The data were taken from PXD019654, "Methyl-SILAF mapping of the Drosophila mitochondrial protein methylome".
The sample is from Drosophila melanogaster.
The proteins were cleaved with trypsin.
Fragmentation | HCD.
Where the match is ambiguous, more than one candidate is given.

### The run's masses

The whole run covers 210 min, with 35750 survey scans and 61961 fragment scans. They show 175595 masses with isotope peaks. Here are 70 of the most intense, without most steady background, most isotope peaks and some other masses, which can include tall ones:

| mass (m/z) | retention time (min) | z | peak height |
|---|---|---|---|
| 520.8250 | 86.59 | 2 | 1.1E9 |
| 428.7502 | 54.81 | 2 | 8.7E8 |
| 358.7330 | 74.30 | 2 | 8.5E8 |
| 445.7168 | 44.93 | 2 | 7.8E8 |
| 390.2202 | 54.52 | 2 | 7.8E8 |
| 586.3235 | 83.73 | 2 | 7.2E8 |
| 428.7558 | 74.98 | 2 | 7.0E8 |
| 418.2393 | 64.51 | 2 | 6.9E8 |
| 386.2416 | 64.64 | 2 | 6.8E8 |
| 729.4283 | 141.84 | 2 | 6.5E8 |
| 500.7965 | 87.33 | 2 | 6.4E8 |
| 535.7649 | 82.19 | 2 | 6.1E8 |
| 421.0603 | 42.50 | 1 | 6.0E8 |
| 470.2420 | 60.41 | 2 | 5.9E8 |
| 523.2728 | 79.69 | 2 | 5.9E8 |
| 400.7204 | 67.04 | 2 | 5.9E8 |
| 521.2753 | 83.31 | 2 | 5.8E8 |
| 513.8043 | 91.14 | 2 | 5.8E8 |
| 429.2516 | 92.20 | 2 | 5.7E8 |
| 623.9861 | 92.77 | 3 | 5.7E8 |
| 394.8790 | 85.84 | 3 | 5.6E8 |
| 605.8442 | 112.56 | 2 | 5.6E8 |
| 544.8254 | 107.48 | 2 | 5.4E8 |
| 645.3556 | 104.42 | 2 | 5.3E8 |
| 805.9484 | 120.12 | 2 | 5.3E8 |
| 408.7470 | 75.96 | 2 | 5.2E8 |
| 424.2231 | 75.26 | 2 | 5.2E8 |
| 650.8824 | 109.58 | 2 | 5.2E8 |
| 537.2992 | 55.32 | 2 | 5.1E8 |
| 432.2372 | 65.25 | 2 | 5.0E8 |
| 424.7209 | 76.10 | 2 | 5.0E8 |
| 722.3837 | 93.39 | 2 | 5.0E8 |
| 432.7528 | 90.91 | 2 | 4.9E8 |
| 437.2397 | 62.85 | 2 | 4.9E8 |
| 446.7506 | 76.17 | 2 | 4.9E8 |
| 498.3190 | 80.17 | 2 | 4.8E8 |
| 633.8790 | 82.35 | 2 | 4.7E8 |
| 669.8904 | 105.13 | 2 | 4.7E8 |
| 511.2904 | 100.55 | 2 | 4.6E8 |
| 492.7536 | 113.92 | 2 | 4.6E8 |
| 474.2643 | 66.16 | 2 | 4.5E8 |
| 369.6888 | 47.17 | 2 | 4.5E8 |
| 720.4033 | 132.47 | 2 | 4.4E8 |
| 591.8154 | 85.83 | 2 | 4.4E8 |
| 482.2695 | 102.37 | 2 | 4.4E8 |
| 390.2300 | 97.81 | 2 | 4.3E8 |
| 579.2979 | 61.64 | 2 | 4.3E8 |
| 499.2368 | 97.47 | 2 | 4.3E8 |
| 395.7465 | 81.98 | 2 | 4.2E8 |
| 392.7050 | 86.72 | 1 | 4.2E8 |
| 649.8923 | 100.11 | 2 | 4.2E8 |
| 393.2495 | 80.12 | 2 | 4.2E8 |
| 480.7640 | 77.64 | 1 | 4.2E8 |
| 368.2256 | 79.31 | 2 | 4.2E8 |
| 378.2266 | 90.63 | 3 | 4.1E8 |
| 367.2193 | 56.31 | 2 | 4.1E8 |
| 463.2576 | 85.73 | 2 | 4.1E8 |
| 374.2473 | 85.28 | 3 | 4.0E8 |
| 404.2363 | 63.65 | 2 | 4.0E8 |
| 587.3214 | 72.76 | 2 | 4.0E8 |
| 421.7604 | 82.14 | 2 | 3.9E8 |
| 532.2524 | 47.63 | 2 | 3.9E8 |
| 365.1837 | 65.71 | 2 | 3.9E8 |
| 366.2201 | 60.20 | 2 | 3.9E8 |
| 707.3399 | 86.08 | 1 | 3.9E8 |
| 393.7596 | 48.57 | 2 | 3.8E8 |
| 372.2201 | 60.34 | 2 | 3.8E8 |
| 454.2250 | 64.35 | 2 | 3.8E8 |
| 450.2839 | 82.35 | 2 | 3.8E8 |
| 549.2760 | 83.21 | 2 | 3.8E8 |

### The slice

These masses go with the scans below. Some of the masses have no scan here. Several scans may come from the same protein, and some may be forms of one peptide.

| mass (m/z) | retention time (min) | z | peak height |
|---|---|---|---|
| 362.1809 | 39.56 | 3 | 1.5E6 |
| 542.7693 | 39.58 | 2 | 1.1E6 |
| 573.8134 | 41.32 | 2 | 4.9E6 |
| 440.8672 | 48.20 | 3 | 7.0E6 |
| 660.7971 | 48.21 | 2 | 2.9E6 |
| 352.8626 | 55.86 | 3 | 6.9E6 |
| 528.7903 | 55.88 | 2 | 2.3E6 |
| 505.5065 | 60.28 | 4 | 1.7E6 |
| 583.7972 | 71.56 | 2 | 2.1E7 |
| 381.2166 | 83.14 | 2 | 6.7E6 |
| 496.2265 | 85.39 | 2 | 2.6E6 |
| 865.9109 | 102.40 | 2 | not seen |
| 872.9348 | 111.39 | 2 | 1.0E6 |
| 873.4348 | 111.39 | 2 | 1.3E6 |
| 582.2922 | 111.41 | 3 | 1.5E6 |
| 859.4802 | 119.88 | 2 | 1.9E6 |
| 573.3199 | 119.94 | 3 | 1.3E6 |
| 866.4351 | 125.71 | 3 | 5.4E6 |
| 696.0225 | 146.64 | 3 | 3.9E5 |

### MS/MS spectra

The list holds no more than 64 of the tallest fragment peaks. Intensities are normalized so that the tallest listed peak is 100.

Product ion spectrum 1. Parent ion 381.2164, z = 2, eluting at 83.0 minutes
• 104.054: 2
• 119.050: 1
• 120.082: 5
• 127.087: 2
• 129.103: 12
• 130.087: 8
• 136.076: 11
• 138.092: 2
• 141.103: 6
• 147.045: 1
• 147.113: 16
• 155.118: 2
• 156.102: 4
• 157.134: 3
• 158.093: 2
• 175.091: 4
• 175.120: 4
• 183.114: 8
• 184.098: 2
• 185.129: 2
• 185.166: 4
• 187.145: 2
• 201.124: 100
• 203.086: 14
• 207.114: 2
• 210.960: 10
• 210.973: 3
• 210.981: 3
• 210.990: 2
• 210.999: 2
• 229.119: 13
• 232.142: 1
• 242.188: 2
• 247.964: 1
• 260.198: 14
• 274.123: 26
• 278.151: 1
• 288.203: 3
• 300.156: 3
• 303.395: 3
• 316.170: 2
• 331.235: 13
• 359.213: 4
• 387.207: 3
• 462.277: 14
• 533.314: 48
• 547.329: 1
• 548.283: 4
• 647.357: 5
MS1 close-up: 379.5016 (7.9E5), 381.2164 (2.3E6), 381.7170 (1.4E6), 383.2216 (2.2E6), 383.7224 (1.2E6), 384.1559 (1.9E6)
Leading candidate: DLAMALK, probability 0.99
Protein: von Willebrand factor A domain-containing protein 8 (c12.2, Q9W347)
Explained peaks: M immonium at 104.054 | y1-H2O at 129.103 | y1-NH3 at 130.087 | y1 at 147.113 | int LA-CO at 157.134 | int AM-CO at 175.091 | int LA at 185.129 | a2 at 201.124 | int AM at 203.086 | b2 at 229.119 | y2-H2O at 242.188 | y2 at 260.198 | int AMA at 274.123 | b3 at 300.156 | int LAM at 316.170 | y3 at 331.235 | int LAMA at 387.207 | y4 at 462.277 | y5 at 533.314

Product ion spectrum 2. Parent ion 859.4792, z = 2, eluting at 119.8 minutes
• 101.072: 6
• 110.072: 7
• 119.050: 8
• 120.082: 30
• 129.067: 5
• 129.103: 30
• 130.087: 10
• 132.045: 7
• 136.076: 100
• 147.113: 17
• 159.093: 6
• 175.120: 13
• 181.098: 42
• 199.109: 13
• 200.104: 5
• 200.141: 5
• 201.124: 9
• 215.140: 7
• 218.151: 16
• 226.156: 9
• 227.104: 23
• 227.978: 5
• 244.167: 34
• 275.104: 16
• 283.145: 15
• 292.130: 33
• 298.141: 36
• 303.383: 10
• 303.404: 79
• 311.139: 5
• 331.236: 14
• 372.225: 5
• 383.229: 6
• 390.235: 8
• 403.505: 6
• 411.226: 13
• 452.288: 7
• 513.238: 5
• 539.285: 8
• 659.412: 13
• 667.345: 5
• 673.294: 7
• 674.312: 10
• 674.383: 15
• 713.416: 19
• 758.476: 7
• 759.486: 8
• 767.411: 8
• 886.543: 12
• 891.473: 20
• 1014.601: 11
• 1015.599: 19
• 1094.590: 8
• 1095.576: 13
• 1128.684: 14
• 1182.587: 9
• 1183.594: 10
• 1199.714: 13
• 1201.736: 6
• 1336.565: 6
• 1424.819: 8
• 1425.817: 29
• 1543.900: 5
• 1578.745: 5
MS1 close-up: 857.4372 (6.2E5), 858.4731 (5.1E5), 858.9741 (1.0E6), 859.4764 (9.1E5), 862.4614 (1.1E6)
Leading candidate: YQPEALQ[+0.9840]QVTQVLAK as its M+1 isotope, probability 0.75; YQPEALQQVTQVLAK as its M+2 isotope, probability 0.10
Either deamidation, or the instrument picked a heavier isotope.
Protein: von Willebrand factor A domain-containing protein 8 (c12.2, Q9W347)
Explained peaks, taking the likeliest candidate: Q immonium at 101.072 | y1-H2O at 129.103 | y1-NH3 at 130.087 | Y immonium at 136.076 | y1 at 147.113 | y2-H2O at 200.141 | y2-NH3 at 201.124 | y2 at 218.151 | b2-NH3 at 275.104 | b2 at 292.130 | int PEA at 298.141 | y3 at 331.236 | int PEAL at 411.226 | y6 at 659.412 | y7 at 758.476 | y7 iso1 at 759.486 | y8 at 886.543 | y10 at 1128.684 | y11 at 1199.714 | y13 at 1425.817

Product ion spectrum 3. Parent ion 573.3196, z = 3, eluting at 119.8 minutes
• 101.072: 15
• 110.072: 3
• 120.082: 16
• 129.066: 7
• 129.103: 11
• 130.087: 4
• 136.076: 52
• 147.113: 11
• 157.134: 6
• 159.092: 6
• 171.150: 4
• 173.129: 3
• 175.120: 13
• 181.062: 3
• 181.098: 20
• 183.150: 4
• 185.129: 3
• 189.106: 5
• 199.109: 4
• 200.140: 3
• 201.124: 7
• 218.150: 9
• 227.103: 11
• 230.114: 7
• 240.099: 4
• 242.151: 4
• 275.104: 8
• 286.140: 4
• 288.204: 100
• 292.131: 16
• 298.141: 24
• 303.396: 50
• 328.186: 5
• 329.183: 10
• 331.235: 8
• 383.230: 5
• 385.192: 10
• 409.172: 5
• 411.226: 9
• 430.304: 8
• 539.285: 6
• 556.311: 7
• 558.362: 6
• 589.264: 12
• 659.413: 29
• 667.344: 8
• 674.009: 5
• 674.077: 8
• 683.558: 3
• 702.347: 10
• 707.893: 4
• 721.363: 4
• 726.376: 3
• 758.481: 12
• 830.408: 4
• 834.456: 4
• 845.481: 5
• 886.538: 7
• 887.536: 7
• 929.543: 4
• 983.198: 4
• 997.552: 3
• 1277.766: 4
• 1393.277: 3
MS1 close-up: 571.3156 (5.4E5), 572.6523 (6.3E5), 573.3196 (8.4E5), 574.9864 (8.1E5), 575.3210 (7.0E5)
Leading candidate: YQPEALQQVTQVLAK as its M+2 isotope, probability 0.99
Protein: von Willebrand factor A domain-containing protein 8 (c12.2, Q9W347)
Explained peaks: Q immonium at 101.072 | y1-H2O at 129.103 | y1-NH3 at 130.087 | Y immonium at 136.076 | y1 at 147.113 | y2-H2O at 200.140 | y2-NH3 at 201.124 | y2 at 218.150 | b2-NH3 at 275.104 | b2 at 292.131 | int PEA at 298.141 | int QVT at 329.183 | y3 at 331.235 | int PEAL at 411.226 | y4 at 430.304 | int PEALQ at 539.285 | y5 at 558.362 | b5 at 589.264 | y6 at 659.413 | int PEALQQ at 667.344 | b6 at 702.347 | y7 at 758.481 | b7 at 830.408 | y8 at 886.538 | y8 iso1 at 887.536

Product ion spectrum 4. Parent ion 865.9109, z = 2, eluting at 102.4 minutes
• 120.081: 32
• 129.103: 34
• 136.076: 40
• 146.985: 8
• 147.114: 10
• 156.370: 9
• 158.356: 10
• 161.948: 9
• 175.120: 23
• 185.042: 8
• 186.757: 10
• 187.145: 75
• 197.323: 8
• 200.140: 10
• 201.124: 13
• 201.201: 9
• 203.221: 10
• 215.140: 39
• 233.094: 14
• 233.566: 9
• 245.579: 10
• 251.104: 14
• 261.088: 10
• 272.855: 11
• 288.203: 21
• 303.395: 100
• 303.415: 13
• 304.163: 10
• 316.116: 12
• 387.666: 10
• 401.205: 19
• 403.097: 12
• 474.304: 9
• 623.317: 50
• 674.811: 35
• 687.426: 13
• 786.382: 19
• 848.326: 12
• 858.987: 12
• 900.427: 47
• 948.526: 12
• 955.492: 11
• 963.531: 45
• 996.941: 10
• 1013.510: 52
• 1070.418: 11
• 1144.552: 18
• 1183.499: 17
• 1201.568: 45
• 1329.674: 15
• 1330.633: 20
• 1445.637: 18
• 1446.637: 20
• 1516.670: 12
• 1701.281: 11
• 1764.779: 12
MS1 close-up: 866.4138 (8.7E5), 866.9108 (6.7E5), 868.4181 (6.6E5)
Leading candidate: TLADEGMLNYPYSTR, probability 0.99
Protein: von Willebrand factor A domain-containing protein 8 (c12.2, Q9W347)
Explained peaks: Y immonium at 136.076 | y1 at 175.120 | a2 at 187.145 | b2 at 215.140 | int YS-H2O at 233.094 | int YS at 251.104 | int ADE at 316.116 | b4 at 401.205 | y5 at 623.317 | y6 at 786.382 | y7 at 900.427 | y8 at 1013.510 | y9 at 1144.552 | y10 at 1201.568 | y12 at 1445.637 | y12 iso1 at 1446.637 | y13 at 1516.670

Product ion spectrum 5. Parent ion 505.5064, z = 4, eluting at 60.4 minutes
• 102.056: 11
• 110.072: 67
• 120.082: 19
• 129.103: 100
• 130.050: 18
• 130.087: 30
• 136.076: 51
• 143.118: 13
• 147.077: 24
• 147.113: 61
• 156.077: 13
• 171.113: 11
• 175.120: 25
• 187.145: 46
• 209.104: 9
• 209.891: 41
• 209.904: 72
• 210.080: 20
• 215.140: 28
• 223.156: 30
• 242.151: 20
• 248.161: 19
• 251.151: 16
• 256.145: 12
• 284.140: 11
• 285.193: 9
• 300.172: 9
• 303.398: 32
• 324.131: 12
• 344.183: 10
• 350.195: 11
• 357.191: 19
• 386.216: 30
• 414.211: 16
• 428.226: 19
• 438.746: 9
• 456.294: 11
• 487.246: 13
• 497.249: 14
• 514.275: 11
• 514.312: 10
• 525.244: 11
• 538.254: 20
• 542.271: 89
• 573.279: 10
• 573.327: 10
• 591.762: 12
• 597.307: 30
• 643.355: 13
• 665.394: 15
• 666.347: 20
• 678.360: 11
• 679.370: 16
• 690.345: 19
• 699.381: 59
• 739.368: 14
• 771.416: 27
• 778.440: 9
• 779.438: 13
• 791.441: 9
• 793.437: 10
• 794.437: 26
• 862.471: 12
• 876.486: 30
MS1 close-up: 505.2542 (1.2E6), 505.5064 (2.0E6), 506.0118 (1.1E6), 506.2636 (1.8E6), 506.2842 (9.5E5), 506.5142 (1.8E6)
Leading candidate: RAEANPWADHVQEKPNR as its M+1 isotope, probability 0.99
Protein: von Willebrand factor A domain-containing protein 8 (c12.2, Q9W347)
Explained peaks: E immonium at 102.056 | H immonium at 110.072 | y1 at 175.120 | int ADH at 324.131 | b3 at 357.191 | y3 at 386.216 | b4 at 428.226 | a5 at 514.275 | y4 at 514.312 | b5-NH3 at 525.244 | b5 at 542.271 | y10++ at 597.307 | y5 at 643.355 | y11++ at 690.345 | y6 at 771.416

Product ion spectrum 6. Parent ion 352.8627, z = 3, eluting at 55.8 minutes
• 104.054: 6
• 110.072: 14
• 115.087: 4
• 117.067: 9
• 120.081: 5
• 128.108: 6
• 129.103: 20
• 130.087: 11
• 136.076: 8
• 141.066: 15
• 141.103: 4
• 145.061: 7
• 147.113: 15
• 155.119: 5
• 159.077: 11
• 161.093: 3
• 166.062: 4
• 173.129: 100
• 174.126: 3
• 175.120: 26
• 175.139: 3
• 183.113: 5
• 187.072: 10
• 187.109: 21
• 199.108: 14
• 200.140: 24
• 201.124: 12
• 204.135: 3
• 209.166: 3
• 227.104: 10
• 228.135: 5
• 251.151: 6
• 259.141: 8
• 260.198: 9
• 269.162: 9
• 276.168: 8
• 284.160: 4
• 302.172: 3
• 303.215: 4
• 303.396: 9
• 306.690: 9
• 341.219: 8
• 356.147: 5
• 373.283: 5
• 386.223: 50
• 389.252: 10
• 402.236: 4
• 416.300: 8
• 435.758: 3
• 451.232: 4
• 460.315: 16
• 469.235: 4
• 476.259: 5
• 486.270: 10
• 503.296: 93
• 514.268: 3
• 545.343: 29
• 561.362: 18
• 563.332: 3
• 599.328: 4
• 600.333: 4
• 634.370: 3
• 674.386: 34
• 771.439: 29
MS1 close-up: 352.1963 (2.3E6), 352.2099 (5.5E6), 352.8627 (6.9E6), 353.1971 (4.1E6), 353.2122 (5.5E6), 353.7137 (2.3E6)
Leading candidate: ADVPEEIKR, probability 0.99
Protein: von Willebrand factor A domain-containing protein 8 (c12.2, Q9W347)
Explained peaks: a2 at 159.077 | y1 at 175.120 | b2 at 187.072 | y3-NH3++ at 200.140 | y2 at 303.215 | int PEE at 356.147 | y6++ at 386.223 | y3 at 416.300 | y7++ at 435.758 | int PEEI at 469.235 | y4 at 545.343 | y5 at 674.386 | y6 at 771.439

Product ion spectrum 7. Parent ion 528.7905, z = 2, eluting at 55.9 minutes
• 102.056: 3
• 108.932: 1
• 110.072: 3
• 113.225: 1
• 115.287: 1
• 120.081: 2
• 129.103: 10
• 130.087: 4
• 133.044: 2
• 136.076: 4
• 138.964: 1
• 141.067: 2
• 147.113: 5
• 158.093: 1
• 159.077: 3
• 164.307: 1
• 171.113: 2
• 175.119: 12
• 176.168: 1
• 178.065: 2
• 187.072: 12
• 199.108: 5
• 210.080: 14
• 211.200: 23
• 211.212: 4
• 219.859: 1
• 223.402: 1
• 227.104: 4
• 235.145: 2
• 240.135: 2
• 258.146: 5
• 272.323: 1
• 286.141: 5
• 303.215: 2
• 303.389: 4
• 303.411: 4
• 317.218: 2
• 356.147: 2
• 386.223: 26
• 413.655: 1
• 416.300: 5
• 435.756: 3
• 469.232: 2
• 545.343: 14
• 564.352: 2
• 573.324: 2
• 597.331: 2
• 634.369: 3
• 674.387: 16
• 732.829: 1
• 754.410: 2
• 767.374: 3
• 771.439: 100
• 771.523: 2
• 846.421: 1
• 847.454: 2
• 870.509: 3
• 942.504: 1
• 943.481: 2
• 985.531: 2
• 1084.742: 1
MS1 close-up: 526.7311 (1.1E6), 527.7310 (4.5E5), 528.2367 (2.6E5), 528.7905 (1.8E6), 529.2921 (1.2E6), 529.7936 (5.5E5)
The same neutral mass as scan 6, at another charge and at about the same time. Recurring here: that scan's y1, y2, y3, y4, y5, y6, y6++ and y7++.
Leading candidate: ADVPEEIKR, probability 0.99
Protein: von Willebrand factor A domain-containing protein 8 (c12.2, Q9W347)
Explained peaks: E immonium at 102.056 | y1-NH3 at 158.093 | a2 at 159.077 | y1 at 175.119 | b2 at 187.072 | int PE-CO at 199.108 | int PE at 227.104 | a3 at 258.146 | b3 at 286.141 | y2 at 303.215 | int PEE at 356.147 | y6++ at 386.223 | y3 at 416.300 | y7++ at 435.756 | int PEEI at 469.232 | y4 at 545.343 | int PEEIK at 597.331 | y5 at 674.387 | y6-NH3 at 754.410 | y6 at 771.439 | y7 at 870.509 | y8 at 985.531

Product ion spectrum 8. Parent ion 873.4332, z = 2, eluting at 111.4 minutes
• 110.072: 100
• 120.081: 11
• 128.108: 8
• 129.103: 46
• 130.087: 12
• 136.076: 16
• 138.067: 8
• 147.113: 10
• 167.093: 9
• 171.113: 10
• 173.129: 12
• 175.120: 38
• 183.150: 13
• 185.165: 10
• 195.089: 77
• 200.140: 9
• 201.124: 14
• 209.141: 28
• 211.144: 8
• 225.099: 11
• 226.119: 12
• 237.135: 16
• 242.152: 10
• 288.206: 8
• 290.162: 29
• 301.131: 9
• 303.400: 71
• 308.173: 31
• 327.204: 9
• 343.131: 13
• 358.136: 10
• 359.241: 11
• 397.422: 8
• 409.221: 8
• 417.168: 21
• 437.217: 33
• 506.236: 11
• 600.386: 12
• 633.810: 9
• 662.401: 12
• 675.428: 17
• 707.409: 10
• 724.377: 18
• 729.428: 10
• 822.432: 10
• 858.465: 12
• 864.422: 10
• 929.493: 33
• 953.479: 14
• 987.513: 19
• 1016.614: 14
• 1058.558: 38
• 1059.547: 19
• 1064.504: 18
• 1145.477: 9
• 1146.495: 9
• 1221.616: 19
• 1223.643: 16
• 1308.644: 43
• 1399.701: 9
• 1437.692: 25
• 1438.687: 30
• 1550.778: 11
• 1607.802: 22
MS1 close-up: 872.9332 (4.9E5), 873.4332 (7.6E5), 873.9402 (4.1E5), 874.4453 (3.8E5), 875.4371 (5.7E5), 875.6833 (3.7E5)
Leading candidate: HGIESYAEEEIQAIR as its M+1 isotope, probability 0.99
Protein: von Willebrand factor A domain-containing protein 8 (c12.2, Q9W347)
Explained peaks: H immonium at 110.072 | Y immonium at 136.076 | a2 at 167.093 | int GI at 171.113 | y1 at 175.120 | b2 at 195.089 | int IQ at 242.152 | y2 at 288.206 | b3-H2O at 290.162 | b3 at 308.173 | y3 at 359.241 | a4 at 409.221 | b4 at 437.217 | b5-H2O at 506.236 | y5 at 600.386 | y6 at 729.428 | y7 at 858.465 | p-NH3++ at 864.422 | y8 at 987.513 | y9 at 1058.558 | b10 at 1145.477 | y10 at 1221.616 | y11 at 1308.644 | y12 at 1437.692 | y12 iso1 at 1438.687 | y13 at 1550.778 | y14 at 1607.802

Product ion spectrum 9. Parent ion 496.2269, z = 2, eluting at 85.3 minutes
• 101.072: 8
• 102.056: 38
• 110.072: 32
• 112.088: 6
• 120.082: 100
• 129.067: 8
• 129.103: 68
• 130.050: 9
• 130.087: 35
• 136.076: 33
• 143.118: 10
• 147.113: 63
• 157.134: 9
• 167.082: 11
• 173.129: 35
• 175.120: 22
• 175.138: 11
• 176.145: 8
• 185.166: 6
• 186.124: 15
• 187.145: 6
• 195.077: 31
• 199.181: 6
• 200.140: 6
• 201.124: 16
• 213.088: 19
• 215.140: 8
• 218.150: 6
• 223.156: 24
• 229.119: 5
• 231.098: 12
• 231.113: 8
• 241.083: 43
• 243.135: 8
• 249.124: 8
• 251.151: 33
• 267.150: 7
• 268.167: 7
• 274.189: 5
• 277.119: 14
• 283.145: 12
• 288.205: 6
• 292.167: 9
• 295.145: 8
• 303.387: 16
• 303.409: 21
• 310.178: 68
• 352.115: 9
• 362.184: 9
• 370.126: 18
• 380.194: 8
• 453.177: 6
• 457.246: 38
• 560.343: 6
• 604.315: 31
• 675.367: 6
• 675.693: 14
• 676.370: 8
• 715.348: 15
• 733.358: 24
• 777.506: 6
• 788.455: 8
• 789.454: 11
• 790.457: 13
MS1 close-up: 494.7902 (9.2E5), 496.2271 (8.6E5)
Leading candidate: EEEFFYK, probability 0.99
Protein: ATP synthase F1 subunit epsilon (Dmel\CG34423, E1JGT3)
Explained peaks: a1 at 102.056 | F immonium at 120.082 | y1-H2O at 129.103 | y1-NH3 at 130.087 | Y immonium at 136.076 | y1 at 147.113 | a2 at 231.098 | b2-H2O at 241.083 | int EF-CO at 249.124 | int FF-CO at 267.150 | int EF at 277.119 | y2-H2O at 292.167 | int FF at 295.145 | y2 at 310.178 | b3-H2O at 370.126 | y3 at 457.246 | y4 at 604.315 | y5-H2O at 715.348 | y5 at 733.358

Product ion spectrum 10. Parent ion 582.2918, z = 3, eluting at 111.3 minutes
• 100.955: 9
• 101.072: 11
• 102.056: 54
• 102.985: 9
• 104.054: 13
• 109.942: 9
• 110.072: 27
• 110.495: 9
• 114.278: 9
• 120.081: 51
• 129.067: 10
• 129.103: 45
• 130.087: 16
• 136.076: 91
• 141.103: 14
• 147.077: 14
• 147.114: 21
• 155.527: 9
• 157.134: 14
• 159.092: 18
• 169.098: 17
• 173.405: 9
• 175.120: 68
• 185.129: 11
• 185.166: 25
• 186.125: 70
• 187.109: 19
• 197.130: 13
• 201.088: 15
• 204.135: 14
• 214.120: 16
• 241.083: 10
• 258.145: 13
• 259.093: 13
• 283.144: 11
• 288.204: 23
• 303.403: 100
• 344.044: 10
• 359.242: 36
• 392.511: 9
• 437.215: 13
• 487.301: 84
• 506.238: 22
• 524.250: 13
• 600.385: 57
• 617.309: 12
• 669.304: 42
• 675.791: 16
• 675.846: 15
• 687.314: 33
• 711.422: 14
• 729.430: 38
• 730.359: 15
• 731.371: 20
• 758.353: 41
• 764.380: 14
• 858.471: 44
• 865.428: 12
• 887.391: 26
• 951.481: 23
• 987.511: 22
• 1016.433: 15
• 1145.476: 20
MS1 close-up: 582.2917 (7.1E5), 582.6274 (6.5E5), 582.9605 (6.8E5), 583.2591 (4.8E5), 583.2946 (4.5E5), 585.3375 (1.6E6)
Leading candidate: HGIESYAEEEIQAIR, probability 0.99
Protein: von Willebrand factor A domain-containing protein 8 (c12.2, Q9W347)
Explained peaks: Q immonium at 101.072 | E immonium at 102.056 | H immonium at 110.072 | Y immonium at 136.076 | int AI-CO at 157.134 | y1 at 175.120 | int AI at 185.129 | int AE at 201.088 | int EE-H2O at 241.083 | int EE at 259.093 | y2 at 288.204 | y3 at 359.242 | b4 at 437.215 | y4 at 487.301 | b5-H2O at 506.238 | b5 at 524.250 | y5 at 600.385 | b6-H2O at 669.304 | b6 at 687.314 | y6-H2O at 711.422 | y6 at 729.430 | a7 at 730.359 | b7 at 758.353 | y7 at 858.471 | b8 at 887.391 | y8 at 987.511 | b9 at 1016.433 | b10 at 1145.476

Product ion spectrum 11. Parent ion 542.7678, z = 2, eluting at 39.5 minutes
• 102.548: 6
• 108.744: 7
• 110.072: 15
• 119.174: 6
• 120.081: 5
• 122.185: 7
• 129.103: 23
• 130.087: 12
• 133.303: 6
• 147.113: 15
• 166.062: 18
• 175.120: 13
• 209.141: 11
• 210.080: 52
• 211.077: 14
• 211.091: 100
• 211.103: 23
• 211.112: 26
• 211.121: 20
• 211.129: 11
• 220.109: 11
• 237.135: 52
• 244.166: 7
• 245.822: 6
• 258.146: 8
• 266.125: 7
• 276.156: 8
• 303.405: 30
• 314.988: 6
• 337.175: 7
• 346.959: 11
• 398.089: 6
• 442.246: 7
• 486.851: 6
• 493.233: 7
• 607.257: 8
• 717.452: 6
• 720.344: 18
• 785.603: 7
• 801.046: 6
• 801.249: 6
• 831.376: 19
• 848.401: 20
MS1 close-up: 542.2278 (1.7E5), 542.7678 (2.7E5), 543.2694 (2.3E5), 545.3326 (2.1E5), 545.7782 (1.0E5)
Leading candidate: VHQLSDEEK, probability 0.99
Protein: von Willebrand factor A domain-containing protein 8 (c12.2, Q9W347)
Explained peaks: H immonium at 110.072 | y1-H2O at 129.103 | y1-NH3 at 130.087 | y1 at 147.113 | a2 at 209.141 | b2 at 237.135 | y2-H2O at 258.146 | y2 at 276.156 | y8++ at 493.233 | y5 at 607.257 | y6 at 720.344 | y7-NH3 at 831.376 | y7 at 848.401

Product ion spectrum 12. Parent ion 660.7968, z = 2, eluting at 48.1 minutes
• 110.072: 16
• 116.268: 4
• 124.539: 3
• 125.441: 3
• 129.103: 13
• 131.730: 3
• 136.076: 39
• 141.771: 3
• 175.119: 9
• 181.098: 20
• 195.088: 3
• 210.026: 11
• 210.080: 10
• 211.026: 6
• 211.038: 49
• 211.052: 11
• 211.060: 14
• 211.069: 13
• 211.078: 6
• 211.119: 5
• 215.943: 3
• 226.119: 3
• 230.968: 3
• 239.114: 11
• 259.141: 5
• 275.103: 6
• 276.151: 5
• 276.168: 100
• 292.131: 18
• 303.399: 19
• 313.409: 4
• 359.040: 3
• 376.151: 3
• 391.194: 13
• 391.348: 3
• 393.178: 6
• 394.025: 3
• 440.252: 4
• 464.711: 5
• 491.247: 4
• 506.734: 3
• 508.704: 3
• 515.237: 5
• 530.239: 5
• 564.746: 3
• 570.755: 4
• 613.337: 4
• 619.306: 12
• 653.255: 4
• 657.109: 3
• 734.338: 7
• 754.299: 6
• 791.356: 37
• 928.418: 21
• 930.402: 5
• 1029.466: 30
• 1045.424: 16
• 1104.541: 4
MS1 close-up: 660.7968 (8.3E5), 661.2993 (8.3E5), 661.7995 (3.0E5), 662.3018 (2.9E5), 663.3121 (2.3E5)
Leading candidate: YQTHGDLDDTR, probability 0.99
Protein: von Willebrand factor A domain-containing protein 8 (c12.2, Q9W347)
Explained peaks: H immonium at 110.072 | Y immonium at 136.076 | y1 at 175.119 | int HG at 195.088 | int TH-CO at 211.119 | int TH at 239.114 | y2-NH3 at 259.141 | b2-NH3 at 275.103 | y2 at 276.168 | b2 at 292.131 | b3-NH3 at 376.151 | y3 at 391.194 | b3 at 393.178 | y8++ at 464.711 | y9++ at 515.237 | b4 at 530.239 | y10-NH3++ at 570.755 | y5 at 619.306 | y6 at 734.338 | y7 at 791.356 | y8 at 928.418 | b8 at 930.402 | y9 at 1029.466 | b9 at 1045.424

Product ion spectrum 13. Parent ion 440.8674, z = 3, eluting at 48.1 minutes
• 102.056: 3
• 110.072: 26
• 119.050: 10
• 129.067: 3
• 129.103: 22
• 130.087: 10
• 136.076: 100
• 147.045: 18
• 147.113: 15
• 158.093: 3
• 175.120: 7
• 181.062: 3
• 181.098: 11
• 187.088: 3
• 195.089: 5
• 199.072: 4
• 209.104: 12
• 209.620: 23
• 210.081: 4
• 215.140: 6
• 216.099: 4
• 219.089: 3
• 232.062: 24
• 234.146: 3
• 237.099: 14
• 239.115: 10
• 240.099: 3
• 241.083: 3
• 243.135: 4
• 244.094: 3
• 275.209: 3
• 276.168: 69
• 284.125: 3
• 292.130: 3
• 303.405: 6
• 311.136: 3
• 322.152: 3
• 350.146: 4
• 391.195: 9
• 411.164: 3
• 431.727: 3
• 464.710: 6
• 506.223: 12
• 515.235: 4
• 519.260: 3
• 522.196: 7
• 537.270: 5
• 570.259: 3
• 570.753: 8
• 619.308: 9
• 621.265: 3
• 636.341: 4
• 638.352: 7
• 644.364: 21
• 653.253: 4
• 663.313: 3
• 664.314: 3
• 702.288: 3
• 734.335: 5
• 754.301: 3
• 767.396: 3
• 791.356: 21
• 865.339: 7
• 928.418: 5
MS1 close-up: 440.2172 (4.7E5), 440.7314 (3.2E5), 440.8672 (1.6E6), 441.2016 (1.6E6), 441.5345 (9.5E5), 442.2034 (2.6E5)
Same neutral mass as scan 12, in a different charge state and at about the same time. Shared peaks include that scan's y2, y3, y5, y6, y7, y8, y8++ and y9++.
Leading candidate: YQTHGDLDDTR, probability 0.99
Protein: von Willebrand factor A domain-containing protein 8 (c12.2, Q9W347)
Explained peaks: H immonium at 110.072 | Y immonium at 136.076 | y1-NH3 at 158.093 | y1 at 175.120 | int HG at 195.089 | int TH at 239.115 | y2 at 276.168 | b2 at 292.130 | y3 at 391.195 | int THGD at 411.164 | y8++ at 464.710 | y4 at 506.223 | y9++ at 515.235 | y10-H2O++ at 570.259 | y10-NH3++ at 570.753 | y5 at 619.308 | b6 at 702.288 | y6 at 734.335 | y7 at 791.356 | y8 at 928.418

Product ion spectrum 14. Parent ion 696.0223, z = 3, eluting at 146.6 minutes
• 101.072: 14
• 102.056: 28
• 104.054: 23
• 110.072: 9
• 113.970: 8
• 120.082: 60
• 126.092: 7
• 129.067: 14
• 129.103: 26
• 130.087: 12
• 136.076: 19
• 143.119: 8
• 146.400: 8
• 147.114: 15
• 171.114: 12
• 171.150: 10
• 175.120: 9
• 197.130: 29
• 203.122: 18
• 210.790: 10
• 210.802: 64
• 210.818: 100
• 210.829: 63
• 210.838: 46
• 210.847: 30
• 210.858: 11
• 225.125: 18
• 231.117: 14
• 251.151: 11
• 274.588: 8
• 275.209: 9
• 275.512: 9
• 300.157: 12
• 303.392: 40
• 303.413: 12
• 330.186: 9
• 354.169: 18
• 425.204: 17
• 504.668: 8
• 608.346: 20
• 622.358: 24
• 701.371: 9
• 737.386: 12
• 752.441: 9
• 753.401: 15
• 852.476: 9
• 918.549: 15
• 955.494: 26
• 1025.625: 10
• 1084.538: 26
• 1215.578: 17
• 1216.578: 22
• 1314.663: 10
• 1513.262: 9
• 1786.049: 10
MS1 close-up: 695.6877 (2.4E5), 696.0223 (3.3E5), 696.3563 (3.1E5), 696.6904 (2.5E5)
Leading candidate: QLEAVVMVMEAFEGFEKK as its M+1 isotope, probability 0.90
Protein: von Willebrand factor A domain-containing protein 8 (c12.2, Q9W347)
Explained peaks: a1 at 101.072 | E immonium at 102.056 | M immonium at 104.054 | F immonium at 120.082 | y1-H2O at 129.103 | y1-NH3 at 130.087 | y1 at 147.114 | b2-NH3 at 225.125 | y2 at 275.209 | int EAV at 300.157 | int VVM at 330.186 | b3-NH3 at 354.169 | b4-NH3 at 425.204 | y5 at 608.346 | b6-H2O at 622.358 | y6 at 737.386 | b7-H2O at 753.401 | b8-H2O at 852.476 | y8 at 955.494 | y9 at 1084.538 | y10 at 1215.578 | y10 iso1 at 1216.578

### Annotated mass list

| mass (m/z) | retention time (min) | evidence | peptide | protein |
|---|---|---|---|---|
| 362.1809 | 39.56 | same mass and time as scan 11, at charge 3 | VHQLSDEEK | c12.2 |
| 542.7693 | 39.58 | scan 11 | VHQLSDEEK | c12.2 |
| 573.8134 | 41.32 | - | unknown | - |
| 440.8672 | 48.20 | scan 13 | YQTHGDLDDTR | c12.2 |
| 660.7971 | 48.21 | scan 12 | YQTHGDLDDTR | c12.2 |
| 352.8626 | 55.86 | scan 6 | ADVPEEIKR | c12.2 |
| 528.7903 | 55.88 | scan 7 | ADVPEEIKR | c12.2 |
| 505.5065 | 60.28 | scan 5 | RAEANPWADHVQEKPNR as its M+1 isotope | c12.2 |
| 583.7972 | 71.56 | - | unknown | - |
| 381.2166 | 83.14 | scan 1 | DLAMALK | c12.2 |
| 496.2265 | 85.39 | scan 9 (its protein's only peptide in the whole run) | EEEFFYK | ATP synthase F1 subunit epsilon (E1JGT3) (rests on one peptide) |
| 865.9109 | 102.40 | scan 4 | TLADEGMLNYPYSTR | c12.2 |
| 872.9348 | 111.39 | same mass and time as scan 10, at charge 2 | HGIESYAEEEIQAIR | c12.2 |
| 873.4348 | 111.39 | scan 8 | HGIESYAEEEIQAIR as its M+1 isotope | c12.2 |
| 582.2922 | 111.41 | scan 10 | HGIESYAEEEIQAIR | c12.2 |
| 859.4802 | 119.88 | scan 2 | YQPEALQ[+0.9840]QVTQVLAK as its M+1 isotope (uncertain) | c12.2 |
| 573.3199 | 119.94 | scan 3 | YQPEALQQVTQVLAK as its M+2 isotope | c12.2 |
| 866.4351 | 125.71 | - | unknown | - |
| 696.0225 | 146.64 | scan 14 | QLEAVVMVMEAFEGFEKK as its M+1 isotope | c12.2 |

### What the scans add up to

- Scans 1, 2, 3, 4, 5, 6, 7, 8, 10, 11, 12, 13 and 14: 9 peptides of von Willebrand factor A domain-containing protein 8 (c12.2, Q9W347). These scans cover residues 940-954, 984-1013, 1078-1095, 1155-1165, 1180-1196, 1220-1237 and 1326-1332 of its 1386 residues.